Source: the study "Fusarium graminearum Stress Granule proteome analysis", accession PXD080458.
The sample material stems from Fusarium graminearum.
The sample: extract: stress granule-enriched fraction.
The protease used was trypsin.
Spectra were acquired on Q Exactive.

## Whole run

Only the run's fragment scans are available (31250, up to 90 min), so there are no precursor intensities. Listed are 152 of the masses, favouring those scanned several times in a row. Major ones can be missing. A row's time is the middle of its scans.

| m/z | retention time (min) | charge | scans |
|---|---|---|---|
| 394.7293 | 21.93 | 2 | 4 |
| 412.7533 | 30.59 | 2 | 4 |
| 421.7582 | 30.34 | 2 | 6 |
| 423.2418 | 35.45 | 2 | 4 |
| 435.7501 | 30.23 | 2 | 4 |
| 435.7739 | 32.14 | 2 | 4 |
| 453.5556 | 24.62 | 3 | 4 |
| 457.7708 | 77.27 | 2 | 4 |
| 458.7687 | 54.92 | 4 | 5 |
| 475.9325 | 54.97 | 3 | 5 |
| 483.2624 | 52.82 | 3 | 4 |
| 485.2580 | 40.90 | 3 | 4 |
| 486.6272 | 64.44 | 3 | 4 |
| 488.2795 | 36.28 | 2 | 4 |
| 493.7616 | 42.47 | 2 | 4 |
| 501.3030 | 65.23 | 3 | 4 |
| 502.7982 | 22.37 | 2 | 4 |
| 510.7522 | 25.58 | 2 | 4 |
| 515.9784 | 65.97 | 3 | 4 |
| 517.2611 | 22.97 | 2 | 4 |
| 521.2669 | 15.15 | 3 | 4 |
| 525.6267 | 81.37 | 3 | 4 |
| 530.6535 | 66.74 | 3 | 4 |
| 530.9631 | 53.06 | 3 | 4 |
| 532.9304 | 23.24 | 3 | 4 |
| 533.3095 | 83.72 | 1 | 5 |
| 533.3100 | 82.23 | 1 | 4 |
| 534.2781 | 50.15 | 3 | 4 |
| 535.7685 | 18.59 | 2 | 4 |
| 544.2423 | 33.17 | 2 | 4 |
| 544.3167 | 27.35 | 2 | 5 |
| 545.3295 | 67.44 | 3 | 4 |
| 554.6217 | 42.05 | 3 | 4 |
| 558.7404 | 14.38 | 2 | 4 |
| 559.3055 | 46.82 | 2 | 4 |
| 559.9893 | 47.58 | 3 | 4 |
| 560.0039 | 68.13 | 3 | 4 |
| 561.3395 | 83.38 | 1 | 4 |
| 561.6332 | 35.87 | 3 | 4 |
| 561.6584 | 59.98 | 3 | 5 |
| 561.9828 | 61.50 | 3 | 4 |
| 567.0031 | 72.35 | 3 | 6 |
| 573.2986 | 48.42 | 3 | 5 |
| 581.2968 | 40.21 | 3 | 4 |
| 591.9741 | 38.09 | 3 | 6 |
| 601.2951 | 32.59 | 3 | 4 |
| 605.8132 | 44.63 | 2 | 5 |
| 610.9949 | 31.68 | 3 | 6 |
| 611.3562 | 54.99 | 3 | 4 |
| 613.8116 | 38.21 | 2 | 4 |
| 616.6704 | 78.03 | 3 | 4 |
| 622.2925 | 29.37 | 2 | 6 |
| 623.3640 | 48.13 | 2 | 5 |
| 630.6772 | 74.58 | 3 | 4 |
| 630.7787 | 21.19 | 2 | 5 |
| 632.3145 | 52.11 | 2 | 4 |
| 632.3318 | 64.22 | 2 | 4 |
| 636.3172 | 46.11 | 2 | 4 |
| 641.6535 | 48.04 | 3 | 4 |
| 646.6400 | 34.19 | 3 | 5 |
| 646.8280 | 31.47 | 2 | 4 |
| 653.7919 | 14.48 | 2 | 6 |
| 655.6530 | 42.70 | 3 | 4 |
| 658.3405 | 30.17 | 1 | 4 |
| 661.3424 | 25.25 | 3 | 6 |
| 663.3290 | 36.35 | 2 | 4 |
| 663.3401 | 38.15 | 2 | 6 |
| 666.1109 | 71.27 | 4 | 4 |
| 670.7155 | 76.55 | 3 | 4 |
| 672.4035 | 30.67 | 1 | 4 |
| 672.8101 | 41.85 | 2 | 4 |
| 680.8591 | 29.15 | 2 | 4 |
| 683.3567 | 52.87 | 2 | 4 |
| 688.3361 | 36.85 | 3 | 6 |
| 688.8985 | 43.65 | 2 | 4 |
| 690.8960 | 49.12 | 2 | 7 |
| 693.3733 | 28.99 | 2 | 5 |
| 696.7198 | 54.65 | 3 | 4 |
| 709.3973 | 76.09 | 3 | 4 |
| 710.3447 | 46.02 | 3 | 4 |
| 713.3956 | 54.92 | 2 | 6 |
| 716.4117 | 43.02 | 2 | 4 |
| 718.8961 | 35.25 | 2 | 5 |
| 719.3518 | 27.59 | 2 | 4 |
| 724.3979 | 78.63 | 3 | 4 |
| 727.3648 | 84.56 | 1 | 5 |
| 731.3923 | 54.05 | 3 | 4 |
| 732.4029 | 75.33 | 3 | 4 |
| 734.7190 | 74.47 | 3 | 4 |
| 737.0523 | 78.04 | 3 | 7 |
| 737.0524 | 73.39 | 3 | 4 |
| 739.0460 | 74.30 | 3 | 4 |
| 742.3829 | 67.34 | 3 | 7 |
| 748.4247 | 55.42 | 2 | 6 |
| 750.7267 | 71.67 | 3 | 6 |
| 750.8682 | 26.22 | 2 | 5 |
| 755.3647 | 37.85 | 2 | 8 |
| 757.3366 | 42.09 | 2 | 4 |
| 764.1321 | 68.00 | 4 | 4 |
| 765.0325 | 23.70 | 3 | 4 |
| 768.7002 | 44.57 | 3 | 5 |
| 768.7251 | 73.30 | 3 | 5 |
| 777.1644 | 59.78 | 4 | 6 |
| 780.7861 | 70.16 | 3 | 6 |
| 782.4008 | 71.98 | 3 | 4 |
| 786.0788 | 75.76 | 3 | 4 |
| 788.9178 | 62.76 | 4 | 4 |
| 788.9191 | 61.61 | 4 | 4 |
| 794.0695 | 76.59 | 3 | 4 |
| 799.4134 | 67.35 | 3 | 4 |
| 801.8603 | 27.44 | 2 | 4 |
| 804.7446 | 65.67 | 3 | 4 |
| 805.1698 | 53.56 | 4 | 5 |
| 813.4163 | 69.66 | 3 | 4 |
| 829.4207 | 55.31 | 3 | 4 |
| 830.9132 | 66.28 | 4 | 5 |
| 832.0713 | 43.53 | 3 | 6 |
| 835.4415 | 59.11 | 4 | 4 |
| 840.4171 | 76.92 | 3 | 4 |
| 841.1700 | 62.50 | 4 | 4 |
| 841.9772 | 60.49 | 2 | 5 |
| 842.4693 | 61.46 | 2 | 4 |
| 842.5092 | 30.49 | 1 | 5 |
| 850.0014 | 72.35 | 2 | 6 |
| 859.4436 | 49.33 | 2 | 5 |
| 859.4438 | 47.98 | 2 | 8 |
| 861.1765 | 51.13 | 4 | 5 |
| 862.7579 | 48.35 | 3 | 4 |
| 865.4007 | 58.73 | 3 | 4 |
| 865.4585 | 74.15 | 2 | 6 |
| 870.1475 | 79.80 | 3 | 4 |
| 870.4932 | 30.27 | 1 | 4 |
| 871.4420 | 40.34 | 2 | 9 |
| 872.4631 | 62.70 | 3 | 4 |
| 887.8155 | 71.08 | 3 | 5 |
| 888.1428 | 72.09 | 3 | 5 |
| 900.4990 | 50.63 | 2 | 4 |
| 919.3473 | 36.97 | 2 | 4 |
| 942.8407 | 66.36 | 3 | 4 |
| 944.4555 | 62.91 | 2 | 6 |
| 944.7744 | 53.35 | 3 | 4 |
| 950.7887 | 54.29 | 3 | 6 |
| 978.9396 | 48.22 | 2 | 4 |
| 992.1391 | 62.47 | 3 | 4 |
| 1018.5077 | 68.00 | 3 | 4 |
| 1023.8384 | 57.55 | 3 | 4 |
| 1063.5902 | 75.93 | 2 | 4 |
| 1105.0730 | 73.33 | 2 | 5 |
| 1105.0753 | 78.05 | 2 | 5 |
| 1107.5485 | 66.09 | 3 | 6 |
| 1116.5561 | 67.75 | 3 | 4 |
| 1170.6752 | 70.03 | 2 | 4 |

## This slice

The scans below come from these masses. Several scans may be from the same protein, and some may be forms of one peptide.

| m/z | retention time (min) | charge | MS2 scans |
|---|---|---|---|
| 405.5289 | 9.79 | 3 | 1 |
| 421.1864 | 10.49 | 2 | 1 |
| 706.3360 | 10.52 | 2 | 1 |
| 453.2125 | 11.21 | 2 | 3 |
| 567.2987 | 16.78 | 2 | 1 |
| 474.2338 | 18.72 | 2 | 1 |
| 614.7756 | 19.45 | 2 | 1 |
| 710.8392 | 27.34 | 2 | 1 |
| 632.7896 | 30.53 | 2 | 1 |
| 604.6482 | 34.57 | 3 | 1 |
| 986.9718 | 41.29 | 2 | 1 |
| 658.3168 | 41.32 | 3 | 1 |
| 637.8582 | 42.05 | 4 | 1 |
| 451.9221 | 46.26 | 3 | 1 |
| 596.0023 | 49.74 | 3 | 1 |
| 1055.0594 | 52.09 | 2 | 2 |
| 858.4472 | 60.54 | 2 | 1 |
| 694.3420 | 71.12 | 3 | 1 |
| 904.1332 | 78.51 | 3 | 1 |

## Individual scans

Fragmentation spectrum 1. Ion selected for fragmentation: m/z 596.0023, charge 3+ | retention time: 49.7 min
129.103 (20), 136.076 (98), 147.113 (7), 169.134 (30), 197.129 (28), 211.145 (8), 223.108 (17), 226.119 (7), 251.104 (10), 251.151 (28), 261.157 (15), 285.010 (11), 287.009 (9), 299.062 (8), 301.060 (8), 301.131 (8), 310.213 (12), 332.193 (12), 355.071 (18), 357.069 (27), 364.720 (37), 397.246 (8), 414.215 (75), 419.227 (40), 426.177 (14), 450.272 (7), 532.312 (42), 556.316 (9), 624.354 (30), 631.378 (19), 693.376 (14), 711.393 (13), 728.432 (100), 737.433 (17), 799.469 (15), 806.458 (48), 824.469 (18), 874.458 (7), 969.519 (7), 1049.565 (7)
Fragment assignments: y1-H2O 129.103, imm Y 136.076, y1 147.113, internal PV-CO 169.134, internal PV 197.129, internal PL 211.145, internal SY-CO 223.108, internal SY 251.104, b2 251.151, y2 261.157, internal HY 301.131, internal PVI 310.213, y3 332.193, y7++ 364.720, internal PVIS 397.246, b3 414.215, y4 419.227, y5 532.312, b5 624.354, y6 631.378, y7 728.432, b6 737.433, y8 799.469, b7-H2O 806.458, b7 824.469, b8-H2O 969.519, y10 1049.565
Best candidate: IHYPLISYAPVISANK
Match confidence: 99%
Runners-up: none
Source protein: Tubulin alpha chain (FUG_LOCUS431766, A0A2H3G1Z7, Gibberella zeae)

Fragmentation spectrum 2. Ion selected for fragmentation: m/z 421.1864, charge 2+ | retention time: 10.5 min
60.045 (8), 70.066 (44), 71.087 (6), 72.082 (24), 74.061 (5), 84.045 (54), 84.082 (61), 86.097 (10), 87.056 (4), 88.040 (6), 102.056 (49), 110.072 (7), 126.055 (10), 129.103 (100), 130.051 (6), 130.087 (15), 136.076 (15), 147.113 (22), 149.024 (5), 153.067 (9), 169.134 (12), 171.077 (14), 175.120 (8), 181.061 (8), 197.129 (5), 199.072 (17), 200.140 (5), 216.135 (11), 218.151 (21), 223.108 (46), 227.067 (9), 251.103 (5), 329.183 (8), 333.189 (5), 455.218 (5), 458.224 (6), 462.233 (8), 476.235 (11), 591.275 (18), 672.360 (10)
Fragment assignments: a1 60.045, imm T 74.061, imm E-H2O 84.045, imm E 102.056, imm Y 136.076, y1 175.120, a2 223.108, b2 251.103, y3 333.189, y4 462.233, y5 591.275
Best candidate: SYEETGR
Match confidence: 98%
Runners-up: none
Source protein: Peptide hydrolase (FUG_LOCUS337060, A0A2H3HAW0, Gibberella zeae)

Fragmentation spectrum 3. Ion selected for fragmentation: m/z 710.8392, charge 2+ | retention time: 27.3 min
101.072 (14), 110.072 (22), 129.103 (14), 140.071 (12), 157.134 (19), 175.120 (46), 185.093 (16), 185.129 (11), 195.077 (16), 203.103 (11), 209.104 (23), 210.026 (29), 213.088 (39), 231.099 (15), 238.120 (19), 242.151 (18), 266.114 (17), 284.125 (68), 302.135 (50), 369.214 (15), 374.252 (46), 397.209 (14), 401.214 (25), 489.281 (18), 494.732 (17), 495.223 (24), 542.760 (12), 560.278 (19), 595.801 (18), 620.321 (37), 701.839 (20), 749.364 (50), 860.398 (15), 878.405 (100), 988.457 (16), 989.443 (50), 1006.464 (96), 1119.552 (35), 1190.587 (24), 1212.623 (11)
Fragment assignments: imm Q 101.072, internal AL-CO 157.134, y1 175.120, internal AL 185.129, a2 203.103, b2-H2O 213.088, b2 231.099, internal LQ 242.151, b3-H2O 284.125, b3 302.135, y3 374.252, b4-H2O 397.209, y4 489.281, y8-H2O++ 494.732, y8-NH3++ 495.223, y9++ 560.278, y10++ 595.801, y5 620.321, precursor-H2O++ 701.839, y6 749.364, y7-H2O 860.398, y7 878.405, y8-H2O 988.457, y8-NH3 989.443, y8 1006.464, y9 1119.552, y10 1190.587
Best candidate: ETALQEEMDAKR
Match confidence: 99%
Runners-up: none
Source protein: Ribosomal protein L19 (FUG_LOCUS179150, A0A4V6J709, Gibberella zeae)

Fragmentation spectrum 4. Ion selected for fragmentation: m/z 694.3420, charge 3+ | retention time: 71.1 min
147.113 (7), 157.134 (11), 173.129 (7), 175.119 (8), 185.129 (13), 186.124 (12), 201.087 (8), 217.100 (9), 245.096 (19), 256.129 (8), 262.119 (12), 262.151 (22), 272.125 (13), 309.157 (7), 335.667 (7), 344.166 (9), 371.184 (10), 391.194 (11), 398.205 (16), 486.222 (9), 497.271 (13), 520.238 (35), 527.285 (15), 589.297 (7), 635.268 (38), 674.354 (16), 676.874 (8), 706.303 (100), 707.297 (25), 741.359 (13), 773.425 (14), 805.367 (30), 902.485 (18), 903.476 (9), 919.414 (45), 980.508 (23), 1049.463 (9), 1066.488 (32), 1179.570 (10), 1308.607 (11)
Fragment assignments: a2 157.134, y1 175.119, b2 185.129, internal AE 201.087, internal FN 262.119, y2 262.151, internal AAE 272.125, y3 391.194, y4 520.238, b6 527.285, y5 635.268, b7 674.354, y6 706.303, b8 773.425, y7 805.367, y8 919.414, y9-NH3 1049.463, y9 1066.488, y10 1179.570, y11 1308.607
Best candidate: LAAEAAFVELFNVADEESR
Match confidence: 99%
Runners-up: none
Source protein: Ribosomal protein L19 (FUG_LOCUS179150, A0A4V6J709, Gibberella zeae)

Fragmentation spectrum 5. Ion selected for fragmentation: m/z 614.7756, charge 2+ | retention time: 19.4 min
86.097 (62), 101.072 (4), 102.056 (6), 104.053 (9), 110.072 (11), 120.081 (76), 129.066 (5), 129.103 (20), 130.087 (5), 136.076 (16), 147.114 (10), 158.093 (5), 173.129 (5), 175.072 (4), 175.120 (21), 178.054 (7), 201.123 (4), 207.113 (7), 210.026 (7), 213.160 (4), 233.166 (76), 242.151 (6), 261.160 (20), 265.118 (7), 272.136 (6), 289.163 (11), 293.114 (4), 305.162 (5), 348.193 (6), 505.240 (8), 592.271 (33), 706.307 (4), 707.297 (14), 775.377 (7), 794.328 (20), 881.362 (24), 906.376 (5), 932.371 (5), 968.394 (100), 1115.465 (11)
Fragment assignments: imm L/I 86.097, imm E 102.056, imm F 120.081, y1-NH3 158.093, internal SS 175.072, y1 175.120, a2 233.166, b2 261.160, y2-NH3 272.136, y2 289.163, b3 348.193, y4 505.240, y5 592.271, b7-H2O 706.307, y6 707.297, y7 794.328, y8 881.362, y9 968.394, y10 1115.465
Best candidate: LFSSSDSSENR
Match confidence: 99%
Runners-up: none
Source protein: Ribosomal protein L19 (FUG_LOCUS179150, A0A4V6J709, Gibberella zeae)

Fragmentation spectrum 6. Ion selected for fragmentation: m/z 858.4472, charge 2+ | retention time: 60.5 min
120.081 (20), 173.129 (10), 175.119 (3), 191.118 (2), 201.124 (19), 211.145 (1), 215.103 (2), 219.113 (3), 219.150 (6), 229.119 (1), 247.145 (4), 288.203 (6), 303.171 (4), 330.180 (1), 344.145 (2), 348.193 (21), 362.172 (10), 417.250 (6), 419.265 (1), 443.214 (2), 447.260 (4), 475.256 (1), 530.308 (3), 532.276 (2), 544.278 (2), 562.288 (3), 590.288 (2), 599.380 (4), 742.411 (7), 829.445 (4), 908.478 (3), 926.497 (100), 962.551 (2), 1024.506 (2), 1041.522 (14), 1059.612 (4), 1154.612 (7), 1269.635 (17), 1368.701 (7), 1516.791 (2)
Fragment assignments: imm F 120.081, a2 173.129, y1 175.119, b2 201.124, internal PI 211.145, internal VD 215.103, internal FV-CO 219.150, internal DL 229.119, internal FV 247.145, y2 288.203, b3-H2O 330.180, internal DLD 344.145, b3 348.193, internal FVD 362.172, y3 417.250, a4 419.265, internal VDLD 443.214, b4 447.260, internal LFVD 475.256, y4 532.276, b5-H2O 544.278, b5 562.288, y6 742.411, y7 829.445, y8-H2O 908.478, y8 926.497, y9-NH3 1024.506, y9 1041.522, y10 1154.612, y11 1269.635, y12 1368.701
Best candidate: SLFVDLDPSPIDEIR
Match confidence: 99%
Runners-up: none
Source protein: Tubulin alpha chain (FUG_LOCUS431766, A0A2H3G1Z7, Gibberella zeae)

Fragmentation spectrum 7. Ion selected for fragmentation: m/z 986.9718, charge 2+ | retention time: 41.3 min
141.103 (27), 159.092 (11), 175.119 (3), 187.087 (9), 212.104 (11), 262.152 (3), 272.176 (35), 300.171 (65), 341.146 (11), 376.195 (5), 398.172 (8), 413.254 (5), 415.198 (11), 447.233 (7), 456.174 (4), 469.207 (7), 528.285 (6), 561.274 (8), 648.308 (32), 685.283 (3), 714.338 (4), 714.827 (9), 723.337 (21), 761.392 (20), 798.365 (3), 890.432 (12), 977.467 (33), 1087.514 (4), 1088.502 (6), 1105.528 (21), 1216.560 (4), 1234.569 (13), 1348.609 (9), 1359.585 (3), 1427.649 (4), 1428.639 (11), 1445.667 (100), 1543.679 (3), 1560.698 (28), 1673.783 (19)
Fragment assignments: imm W 159.092, y1 175.119, internal PN 212.104, y2 262.152, a2 272.176, b2 300.171, internal PNE 341.146, y3 376.195, b3 413.254, internal WLD 415.198, y4 447.233, internal DPNE 456.174, internal PNEQ 469.207, b4 528.285, y5 561.274, y6 648.308, internal PNEQSE 685.283, y13-H2O++ 714.338, y13-NH3++ 714.827, y13++ 723.337, y7 761.392, y8 890.432, y9 977.467, y10-H2O 1087.514, y10-NH3 1088.502, y10 1105.528, y11-H2O 1216.560, y11 1234.569, y12 1348.609, y13-H2O 1427.649, y13-NH3 1428.639, y13 1445.667, y14-NH3 1543.679, y14 1560.698, y15 1673.783
Best candidate: IWLDPNEQSEISNANSR
Match confidence: 99%
Runners-up: none
Source protein: Ribosomal protein L19 (FUG_LOCUS179150, A0A4V6J709, Gibberella zeae)

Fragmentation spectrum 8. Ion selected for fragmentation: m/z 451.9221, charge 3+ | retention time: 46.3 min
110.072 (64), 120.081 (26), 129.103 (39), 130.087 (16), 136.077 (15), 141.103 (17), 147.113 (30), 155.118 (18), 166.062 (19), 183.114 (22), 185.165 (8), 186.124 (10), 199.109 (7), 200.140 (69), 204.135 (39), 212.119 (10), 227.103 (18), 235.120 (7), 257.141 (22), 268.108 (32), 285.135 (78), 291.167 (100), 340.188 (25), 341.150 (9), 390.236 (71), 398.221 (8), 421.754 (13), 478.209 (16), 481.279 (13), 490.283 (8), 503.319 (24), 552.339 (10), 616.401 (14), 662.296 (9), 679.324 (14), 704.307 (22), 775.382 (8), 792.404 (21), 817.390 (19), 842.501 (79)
Fragment assignments: imm H 110.072, imm F 120.081, y1-H2O 129.103, y1-NH3 130.087, y1 147.113, y2-H2O 186.124, internal PE-CO 199.109, a2 200.140, y2 204.135, internal PE 227.103, internal HP 235.120, internal FH-CO 257.141, internal FH 285.135, y3 291.167, internal PEL 340.188, y4 390.236, internal LFH 398.221, y8++ 421.754, y9-H2O++ 481.279, y9++ 490.283, y5 503.319, internal PELLV 552.339, y6 616.401, y8 842.501
Best candidate: NLFHPELLVSGK
Match confidence: 99%
Runners-up: none
Source protein: Tubulin alpha chain (FUG_LOCUS431766, A0A2H3G1Z7, Gibberella zeae)

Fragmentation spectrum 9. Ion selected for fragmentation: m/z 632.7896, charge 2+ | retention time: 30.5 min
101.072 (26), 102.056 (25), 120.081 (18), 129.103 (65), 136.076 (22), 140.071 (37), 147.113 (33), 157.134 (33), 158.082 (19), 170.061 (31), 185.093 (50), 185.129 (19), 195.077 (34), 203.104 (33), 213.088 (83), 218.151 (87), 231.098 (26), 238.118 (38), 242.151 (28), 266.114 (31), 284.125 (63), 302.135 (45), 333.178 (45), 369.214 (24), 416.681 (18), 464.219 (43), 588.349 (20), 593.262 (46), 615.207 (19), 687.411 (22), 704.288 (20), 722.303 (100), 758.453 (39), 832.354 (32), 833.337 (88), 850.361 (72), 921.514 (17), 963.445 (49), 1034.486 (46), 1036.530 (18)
Relative to scan 3, the neutral mass is about 156.10 Da lighter. Recurring here: that scan's b2 and b3. Moved by the same mass: that scan's y3 to 218.151 (y2 here), y4 to 333.178 (y3 here), y5 to 464.219 (y4 here), y6 to 593.262 (y5 here), y7 to 722.303 (y6 here).
Fragment assignments: imm Q 101.072, a1 102.056, y1-H2O 129.103, y1 147.113, internal AL-CO 157.134, internal AL 185.129, a2 203.104, b2-H2O 213.088, y2 218.151, b2 231.098, internal LQ 242.151, b3-H2O 284.125, b3 302.135, y3 333.178, y7-H2O++ 416.681, y4 464.219, y5 593.262, y6-H2O 704.288, y6 722.303, y7-H2O 832.354, y7-NH3 833.337, y7 850.361, y8 963.445, y9 1034.486
Best candidate: ETALQEEMDAK
Match confidence: 99%
Runners-up: none
Source protein: Ribosomal protein L19 (FUG_LOCUS179150, A0A4V6J709, Gibberella zeae)

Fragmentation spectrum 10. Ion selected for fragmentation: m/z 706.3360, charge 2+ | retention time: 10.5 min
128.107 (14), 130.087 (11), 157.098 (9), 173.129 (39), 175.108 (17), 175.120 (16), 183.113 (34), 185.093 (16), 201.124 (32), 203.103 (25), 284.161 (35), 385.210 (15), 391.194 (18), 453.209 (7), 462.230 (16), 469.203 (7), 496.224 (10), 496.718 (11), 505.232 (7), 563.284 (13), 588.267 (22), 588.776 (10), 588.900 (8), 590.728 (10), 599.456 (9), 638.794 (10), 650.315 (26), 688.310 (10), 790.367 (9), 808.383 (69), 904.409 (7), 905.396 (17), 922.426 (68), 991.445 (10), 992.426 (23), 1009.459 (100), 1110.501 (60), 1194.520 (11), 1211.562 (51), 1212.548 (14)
Fragment assignments: a2 173.129, internal TT-CO 175.108, y1 175.120, b2-H2O 183.113, internal TT-H2O 185.093, b2 201.124, internal TT 203.103, b3-H2O 284.161, b4-H2O 385.210, y3 391.194, y9-NH3++ 453.209, y4 462.230, y10-H2O++ 496.224, y10-NH3++ 496.718, y10++ 505.232, y5 563.284, y6 650.315, b7-NH3 688.310, y8-H2O 790.367, y8 808.383, y9-H2O 904.409, y9-NH3 905.396, y9 922.426, y10-H2O 991.445, y10-NH3 992.426, y10 1009.459, y11 1110.501, y12-NH3 1194.520, y12 1211.562
Best candidate: VTTTSNTGSTASER
Match confidence: 99%
Runners-up: none
Source protein: Protein DOM34 homolog (FUG_LOCUS477427, A0A2H3H8W1, Gibberella zeae)

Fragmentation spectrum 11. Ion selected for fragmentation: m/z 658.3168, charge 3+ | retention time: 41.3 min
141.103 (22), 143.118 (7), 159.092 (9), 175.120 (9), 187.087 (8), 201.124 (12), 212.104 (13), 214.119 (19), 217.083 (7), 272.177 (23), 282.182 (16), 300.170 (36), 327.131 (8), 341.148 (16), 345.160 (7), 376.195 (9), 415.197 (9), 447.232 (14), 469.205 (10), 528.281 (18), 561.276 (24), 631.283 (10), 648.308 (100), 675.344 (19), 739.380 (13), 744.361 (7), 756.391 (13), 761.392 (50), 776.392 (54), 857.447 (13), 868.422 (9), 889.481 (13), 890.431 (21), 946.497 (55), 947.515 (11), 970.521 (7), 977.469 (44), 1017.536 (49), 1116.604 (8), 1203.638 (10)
The same neutral mass as scan 7, at another charge and at about the same time. Recurring here: scan 7's y1, y3, y4, y5, y6, y7, y8 and y9.
Fragment assignments: imm W 159.092, y1 175.120, internal IS 201.124, internal PN 212.104, internal SE 217.083, a2 272.177, b2 300.170, internal DPN 327.131, internal PNE 341.148, y3 376.195, internal WLD 415.197, y4 447.232, internal PNEQ 469.205, b4 528.281, y5 561.276, y6-NH3 631.283, y6 648.308, b6 739.380, y7-NH3 744.361, y7 761.392, b7 868.422, y8 890.431, y9 977.469
Best candidate: IWLDPNEQSEISNANSR
Match confidence: 99%
Runners-up: none
Source protein: Ribosomal protein L19 (FUG_LOCUS179150, A0A4V6J709, Gibberella zeae)
Apparently also in the isolation window: VNMITPYYVSK, charge 2, m/z 657.84; its peaks: b2 214.119, b3 345.160, y6 756.391, y7 857.447, y8 970.521

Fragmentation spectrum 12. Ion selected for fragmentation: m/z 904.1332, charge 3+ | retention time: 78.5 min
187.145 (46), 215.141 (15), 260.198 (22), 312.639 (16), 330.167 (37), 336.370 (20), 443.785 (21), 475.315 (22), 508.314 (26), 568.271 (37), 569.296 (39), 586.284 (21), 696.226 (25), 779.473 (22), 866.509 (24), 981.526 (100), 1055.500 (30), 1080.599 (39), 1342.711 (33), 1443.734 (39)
Fragment assignments: a2 187.145, b2 215.141, y2 260.198, b3 330.167, y4 508.314, b6-H2O 568.271, internal PESVGV 569.296, b6 586.284, y7 779.473, y8 866.509, y9 981.526, b11 1055.500, y10 1080.599, y12 1342.711, y13 1443.734
Best candidate: TLDAGQPESVGVITDFVDSGLTTFIK
Match confidence: 90%
Runners-up: none
Source protein: Peptide hydrolase (FUG_LOCUS337060, A0A2H3HAW0, Gibberella zeae)

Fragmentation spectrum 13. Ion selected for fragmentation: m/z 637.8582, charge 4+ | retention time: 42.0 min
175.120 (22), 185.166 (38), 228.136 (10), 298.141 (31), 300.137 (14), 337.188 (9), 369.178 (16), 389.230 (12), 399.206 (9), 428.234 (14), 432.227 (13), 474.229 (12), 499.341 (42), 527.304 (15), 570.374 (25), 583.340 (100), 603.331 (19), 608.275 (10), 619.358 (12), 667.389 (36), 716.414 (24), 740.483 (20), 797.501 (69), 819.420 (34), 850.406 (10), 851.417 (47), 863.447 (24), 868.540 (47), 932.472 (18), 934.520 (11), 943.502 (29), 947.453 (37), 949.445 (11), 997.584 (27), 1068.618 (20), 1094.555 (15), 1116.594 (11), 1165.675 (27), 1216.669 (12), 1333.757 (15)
Fragment assignments: y1 175.120, internal IN 228.136, internal PAE 298.141, internal PMA 300.137, internal PAPA 337.188, internal APAE 369.178, y12+++ 389.230, internal PMAV 399.206, internal KPMA 428.234, y4 499.341, y5 570.374, y12++ 583.340, y14++ 667.389, y7 740.483, y8 797.501, y9 868.540, y10 997.584, y11 1068.618, b10 1116.594, y12 1165.675, y14 1333.757
Best candidate: LGINYQKPMAVPAPAEAGGLAPVKR
Match confidence: 90%
Runners-up: none
Source protein: Tubulin alpha chain (FUG_LOCUS431766, A0A2H3G1Z7, Gibberella zeae)

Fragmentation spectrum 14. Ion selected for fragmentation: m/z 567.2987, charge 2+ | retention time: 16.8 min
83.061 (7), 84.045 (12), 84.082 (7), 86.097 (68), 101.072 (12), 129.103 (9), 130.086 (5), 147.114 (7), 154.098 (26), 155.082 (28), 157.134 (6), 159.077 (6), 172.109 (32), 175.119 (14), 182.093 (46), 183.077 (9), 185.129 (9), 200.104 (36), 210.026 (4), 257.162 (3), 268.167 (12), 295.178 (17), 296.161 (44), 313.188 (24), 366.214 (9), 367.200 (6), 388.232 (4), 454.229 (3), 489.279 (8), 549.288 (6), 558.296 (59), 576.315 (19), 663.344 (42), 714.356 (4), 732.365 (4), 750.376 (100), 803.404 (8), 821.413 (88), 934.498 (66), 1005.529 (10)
Fragment assignments: imm Q-NH3 84.045, imm L/I 86.097, a1 101.072, internal AL-CO 157.134, internal AS 159.077, a2 172.109, y1 175.119, b2-H2O 182.093, b2-NH3 183.077, internal AL 185.129, b2 200.104, y2-NH3 257.162, b3-H2O 295.178, b3-NH3 296.161, b3 313.188, b4-H2O 366.214, b4-NH3 367.200, y3 388.232, b5-NH3 454.229, y4 489.279, b6 558.296, y5 576.315, y6 663.344, y7-H2O 732.365, y7 750.376, y8-H2O 803.404, y8 821.413, y9 934.498, y10 1005.529
Best candidate: QALASSSTNVR
Match confidence: 99%
Runners-up: none
Source protein: Ribosomal protein L19 (FUG_LOCUS179150, A0A4V6J709, Gibberella zeae)

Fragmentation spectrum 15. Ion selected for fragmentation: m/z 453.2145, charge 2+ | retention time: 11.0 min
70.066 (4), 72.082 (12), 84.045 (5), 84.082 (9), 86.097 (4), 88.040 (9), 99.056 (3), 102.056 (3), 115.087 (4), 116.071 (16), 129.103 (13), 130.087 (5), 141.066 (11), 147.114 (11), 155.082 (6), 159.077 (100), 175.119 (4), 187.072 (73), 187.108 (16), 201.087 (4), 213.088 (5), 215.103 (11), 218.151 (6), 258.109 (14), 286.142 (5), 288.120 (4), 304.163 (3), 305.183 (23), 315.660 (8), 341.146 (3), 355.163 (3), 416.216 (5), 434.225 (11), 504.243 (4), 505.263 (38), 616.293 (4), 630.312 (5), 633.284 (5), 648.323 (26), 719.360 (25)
Fragment assignments: imm E-H2O 84.045, imm K-NH3 84.082, a1 88.040, imm E 102.056, y1-H2O 129.103, y1-NH3 130.087, y1 147.114, a2 159.077, b2 187.072, b3 258.109, y5-H2O++ 315.660, y5-H2O 630.312, y5 648.323, y6 719.360
Best candidate: DAADEEKK
Match confidence: 35%
Runners-up: another sequence or form (65%)
Source protein: Transcription initiation factor TFIID subunit 13 (FUG_LOCUS337022, A0A2H3HD56, Gibberella zeae), if the peptide is right

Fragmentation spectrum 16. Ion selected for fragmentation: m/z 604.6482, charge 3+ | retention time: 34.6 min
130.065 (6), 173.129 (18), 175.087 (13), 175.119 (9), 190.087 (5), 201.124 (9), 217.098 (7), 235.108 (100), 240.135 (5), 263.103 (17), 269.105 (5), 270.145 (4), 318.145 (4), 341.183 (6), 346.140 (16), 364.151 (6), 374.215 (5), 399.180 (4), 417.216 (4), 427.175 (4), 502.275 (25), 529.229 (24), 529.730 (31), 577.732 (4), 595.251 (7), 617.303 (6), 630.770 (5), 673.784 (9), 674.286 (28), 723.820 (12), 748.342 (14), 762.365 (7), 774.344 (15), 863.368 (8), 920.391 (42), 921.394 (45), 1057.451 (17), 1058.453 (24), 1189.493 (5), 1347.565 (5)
Fragment assignments: no assignments
Best candidate: none found
Seems to contain ions of: DFTVSAMHGDMDQAQR, charge 3, m/z 603.59; its peaks: y1 175.119, b2 263.103, b3 364.151, y3 374.215, y4 502.275, y5 617.303, y6 748.342, y7 863.368, y8 920.391, y9 1057.451

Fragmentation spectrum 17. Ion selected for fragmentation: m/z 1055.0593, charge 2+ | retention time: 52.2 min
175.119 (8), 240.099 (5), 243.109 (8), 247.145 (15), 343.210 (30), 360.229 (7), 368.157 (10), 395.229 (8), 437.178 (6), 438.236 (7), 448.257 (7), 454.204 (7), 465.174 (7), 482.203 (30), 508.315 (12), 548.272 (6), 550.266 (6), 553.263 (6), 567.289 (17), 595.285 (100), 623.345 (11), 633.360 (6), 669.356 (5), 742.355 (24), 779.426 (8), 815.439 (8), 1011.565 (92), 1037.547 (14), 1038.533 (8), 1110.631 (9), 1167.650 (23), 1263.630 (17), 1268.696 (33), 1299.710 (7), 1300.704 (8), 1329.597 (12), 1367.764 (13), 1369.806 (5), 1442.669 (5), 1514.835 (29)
Fragment assignments: no assignments
Best candidate: no confident match

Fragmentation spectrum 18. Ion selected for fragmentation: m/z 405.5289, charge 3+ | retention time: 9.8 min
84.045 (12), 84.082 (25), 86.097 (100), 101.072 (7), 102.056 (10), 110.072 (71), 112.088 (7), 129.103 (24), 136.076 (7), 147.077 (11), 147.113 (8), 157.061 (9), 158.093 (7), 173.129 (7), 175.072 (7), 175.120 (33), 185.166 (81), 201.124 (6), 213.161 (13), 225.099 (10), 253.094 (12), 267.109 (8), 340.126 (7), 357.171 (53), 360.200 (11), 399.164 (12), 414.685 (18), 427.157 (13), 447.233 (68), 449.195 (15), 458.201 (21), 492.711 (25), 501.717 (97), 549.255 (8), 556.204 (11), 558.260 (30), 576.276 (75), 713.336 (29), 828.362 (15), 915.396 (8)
Fragment assignments: imm E-H2O 84.045, imm L/I 86.097, imm Q 101.072, imm E 102.056, imm H 110.072, imm R-NH3 112.088, internal SS-CO 147.077, internal SS-H2O 157.061, y1-NH3 158.093, internal LS-CO 173.129, internal SS 175.072, y1 175.120, a2 185.166, internal LS 201.124, b2 213.161, internal DH-CO 225.099, internal DH 253.094, internal HE 267.109, internal SDH 340.126, y6++ 357.171, y3 360.200, y7++ 414.685, internal SSDH 427.157, y4 447.233, y8-H2O++ 449.195, y8++ 458.201, y9-H2O++ 492.711, y9++ 501.717, y10-H2O++ 549.255, y10++ 558.260, y5 576.276, y6 713.336, y7 828.362, y8 915.396
Best candidate: VLSSDHESGQR
Match confidence: 99%
Runners-up: none
Source protein: Protein DOM34 homolog (FUG_LOCUS477427, A0A2H3H8W1, Gibberella zeae)

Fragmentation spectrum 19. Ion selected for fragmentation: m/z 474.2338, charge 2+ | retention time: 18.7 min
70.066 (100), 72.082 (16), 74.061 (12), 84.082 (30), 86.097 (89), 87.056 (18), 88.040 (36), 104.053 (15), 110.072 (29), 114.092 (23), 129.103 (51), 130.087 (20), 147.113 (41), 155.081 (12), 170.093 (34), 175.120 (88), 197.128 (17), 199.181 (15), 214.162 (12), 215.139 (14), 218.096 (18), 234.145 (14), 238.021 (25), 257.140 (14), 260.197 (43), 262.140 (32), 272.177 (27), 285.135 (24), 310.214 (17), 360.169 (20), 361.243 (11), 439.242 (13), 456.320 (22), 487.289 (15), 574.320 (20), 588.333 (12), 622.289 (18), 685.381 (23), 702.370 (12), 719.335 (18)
Fragment assignments: imm K-NH3 84.082, imm L/I 86.097, a1 87.056, imm M 104.053, y1-H2O 129.103, y1-NH3 130.087, y1 147.113, a2 218.096, y5 574.320, y6 702.370
Best candidate: NMQANLEK
Match confidence: 75%
Runners-up: another sequence or form (25%)
Source protein: Peptide hydrolase (FUG_LOCUS337060, A0A2H3HAW0, Gibberella zeae), if the peptide is right

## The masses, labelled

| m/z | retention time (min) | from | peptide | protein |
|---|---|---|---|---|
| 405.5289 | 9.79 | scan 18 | VLSSDHESGQR | Protein DOM34 homolog (A0A2H3H8W1) |
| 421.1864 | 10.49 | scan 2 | SYEETGR | Peptide hydrolase (A0A2H3HAW0) |
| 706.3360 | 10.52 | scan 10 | VTTTSNTGSTASER | Protein DOM34 homolog (A0A2H3H8W1) |
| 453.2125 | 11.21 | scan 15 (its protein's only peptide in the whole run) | DAADEEKK (only a guess) | Transcription initiation factor TFIID subunit 13 (A0A2H3HD56), if the peptide is right (rests on one peptide) |
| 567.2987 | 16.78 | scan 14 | QALASSSTNVR | Ribosomal protein L19 (A0A4V6J709) |
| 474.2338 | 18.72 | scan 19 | NMQANLEK (uncertain) | Peptide hydrolase (A0A2H3HAW0), if the peptide is right |
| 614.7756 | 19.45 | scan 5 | LFSSSDSSENR | Ribosomal protein L19 (A0A4V6J709) |
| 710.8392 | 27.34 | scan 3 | ETALQEEMDAKR | Ribosomal protein L19 (A0A4V6J709) |
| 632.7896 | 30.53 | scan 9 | ETALQEEMDAK | Ribosomal protein L19 (A0A4V6J709) |
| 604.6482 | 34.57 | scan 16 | no label | - |
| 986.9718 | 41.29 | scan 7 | IWLDPNEQSEISNANSR | Ribosomal protein L19 (A0A4V6J709) |
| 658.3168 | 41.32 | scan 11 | IWLDPNEQSEISNANSR | Ribosomal protein L19 (A0A4V6J709) |
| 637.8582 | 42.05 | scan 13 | LGINYQKPMAVPAPAEAGGLAPVKR | Tubulin alpha chain (A0A2H3G1Z7) |
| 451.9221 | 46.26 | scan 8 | NLFHPELLVSGK | Tubulin alpha chain (A0A2H3G1Z7) |
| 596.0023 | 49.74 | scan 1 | IHYPLISYAPVISANK | Tubulin alpha chain (A0A2H3G1Z7) |
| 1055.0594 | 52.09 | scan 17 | no label | - |
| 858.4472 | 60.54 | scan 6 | SLFVDLDPSPIDEIR | Tubulin alpha chain (A0A2H3G1Z7) |
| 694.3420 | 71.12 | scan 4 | LAAEAAFVELFNVADEESR | Ribosomal protein L19 (A0A4V6J709) |
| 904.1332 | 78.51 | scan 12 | TLDAGQPESVGVITDFVDSGLTTFIK | Peptide hydrolase (A0A2H3HAW0) |

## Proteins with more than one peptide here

- Scans 1, 6, 8 and 13: 4 peptides of Tubulin alpha chain (FUG_LOCUS431766, A0A2H3G1Z7, Gibberella zeae). These scans cover residues 66-80, 86-97, 266-281 and 354-378 of its 453 residues.
- Scans 2 and 12: 2 peptides of Peptide hydrolase (FUG_LOCUS337060, A0A2H3HAW0, Gibberella zeae). These scans cover residues 253-259 and 276-301 of its 394 residues. Scan 19 may belong here too.
- Scans 3, 4, 5, 7, 9, 11 and 14: 6 peptides of Ribosomal protein L19 (FUG_LOCUS179150, A0A4V6J709, Gibberella zeae). These scans cover residues 22-32, 175-185, 2577-2595, 2692-2708 and 2822-2833 of its 2858 residues.
- Scans 10 and 18: 2 peptides of Protein DOM34 homolog (FUG_LOCUS477427, A0A2H3H8W1, Gibberella zeae). These scans cover residues 48-61 and 350-360 of its 404 residues.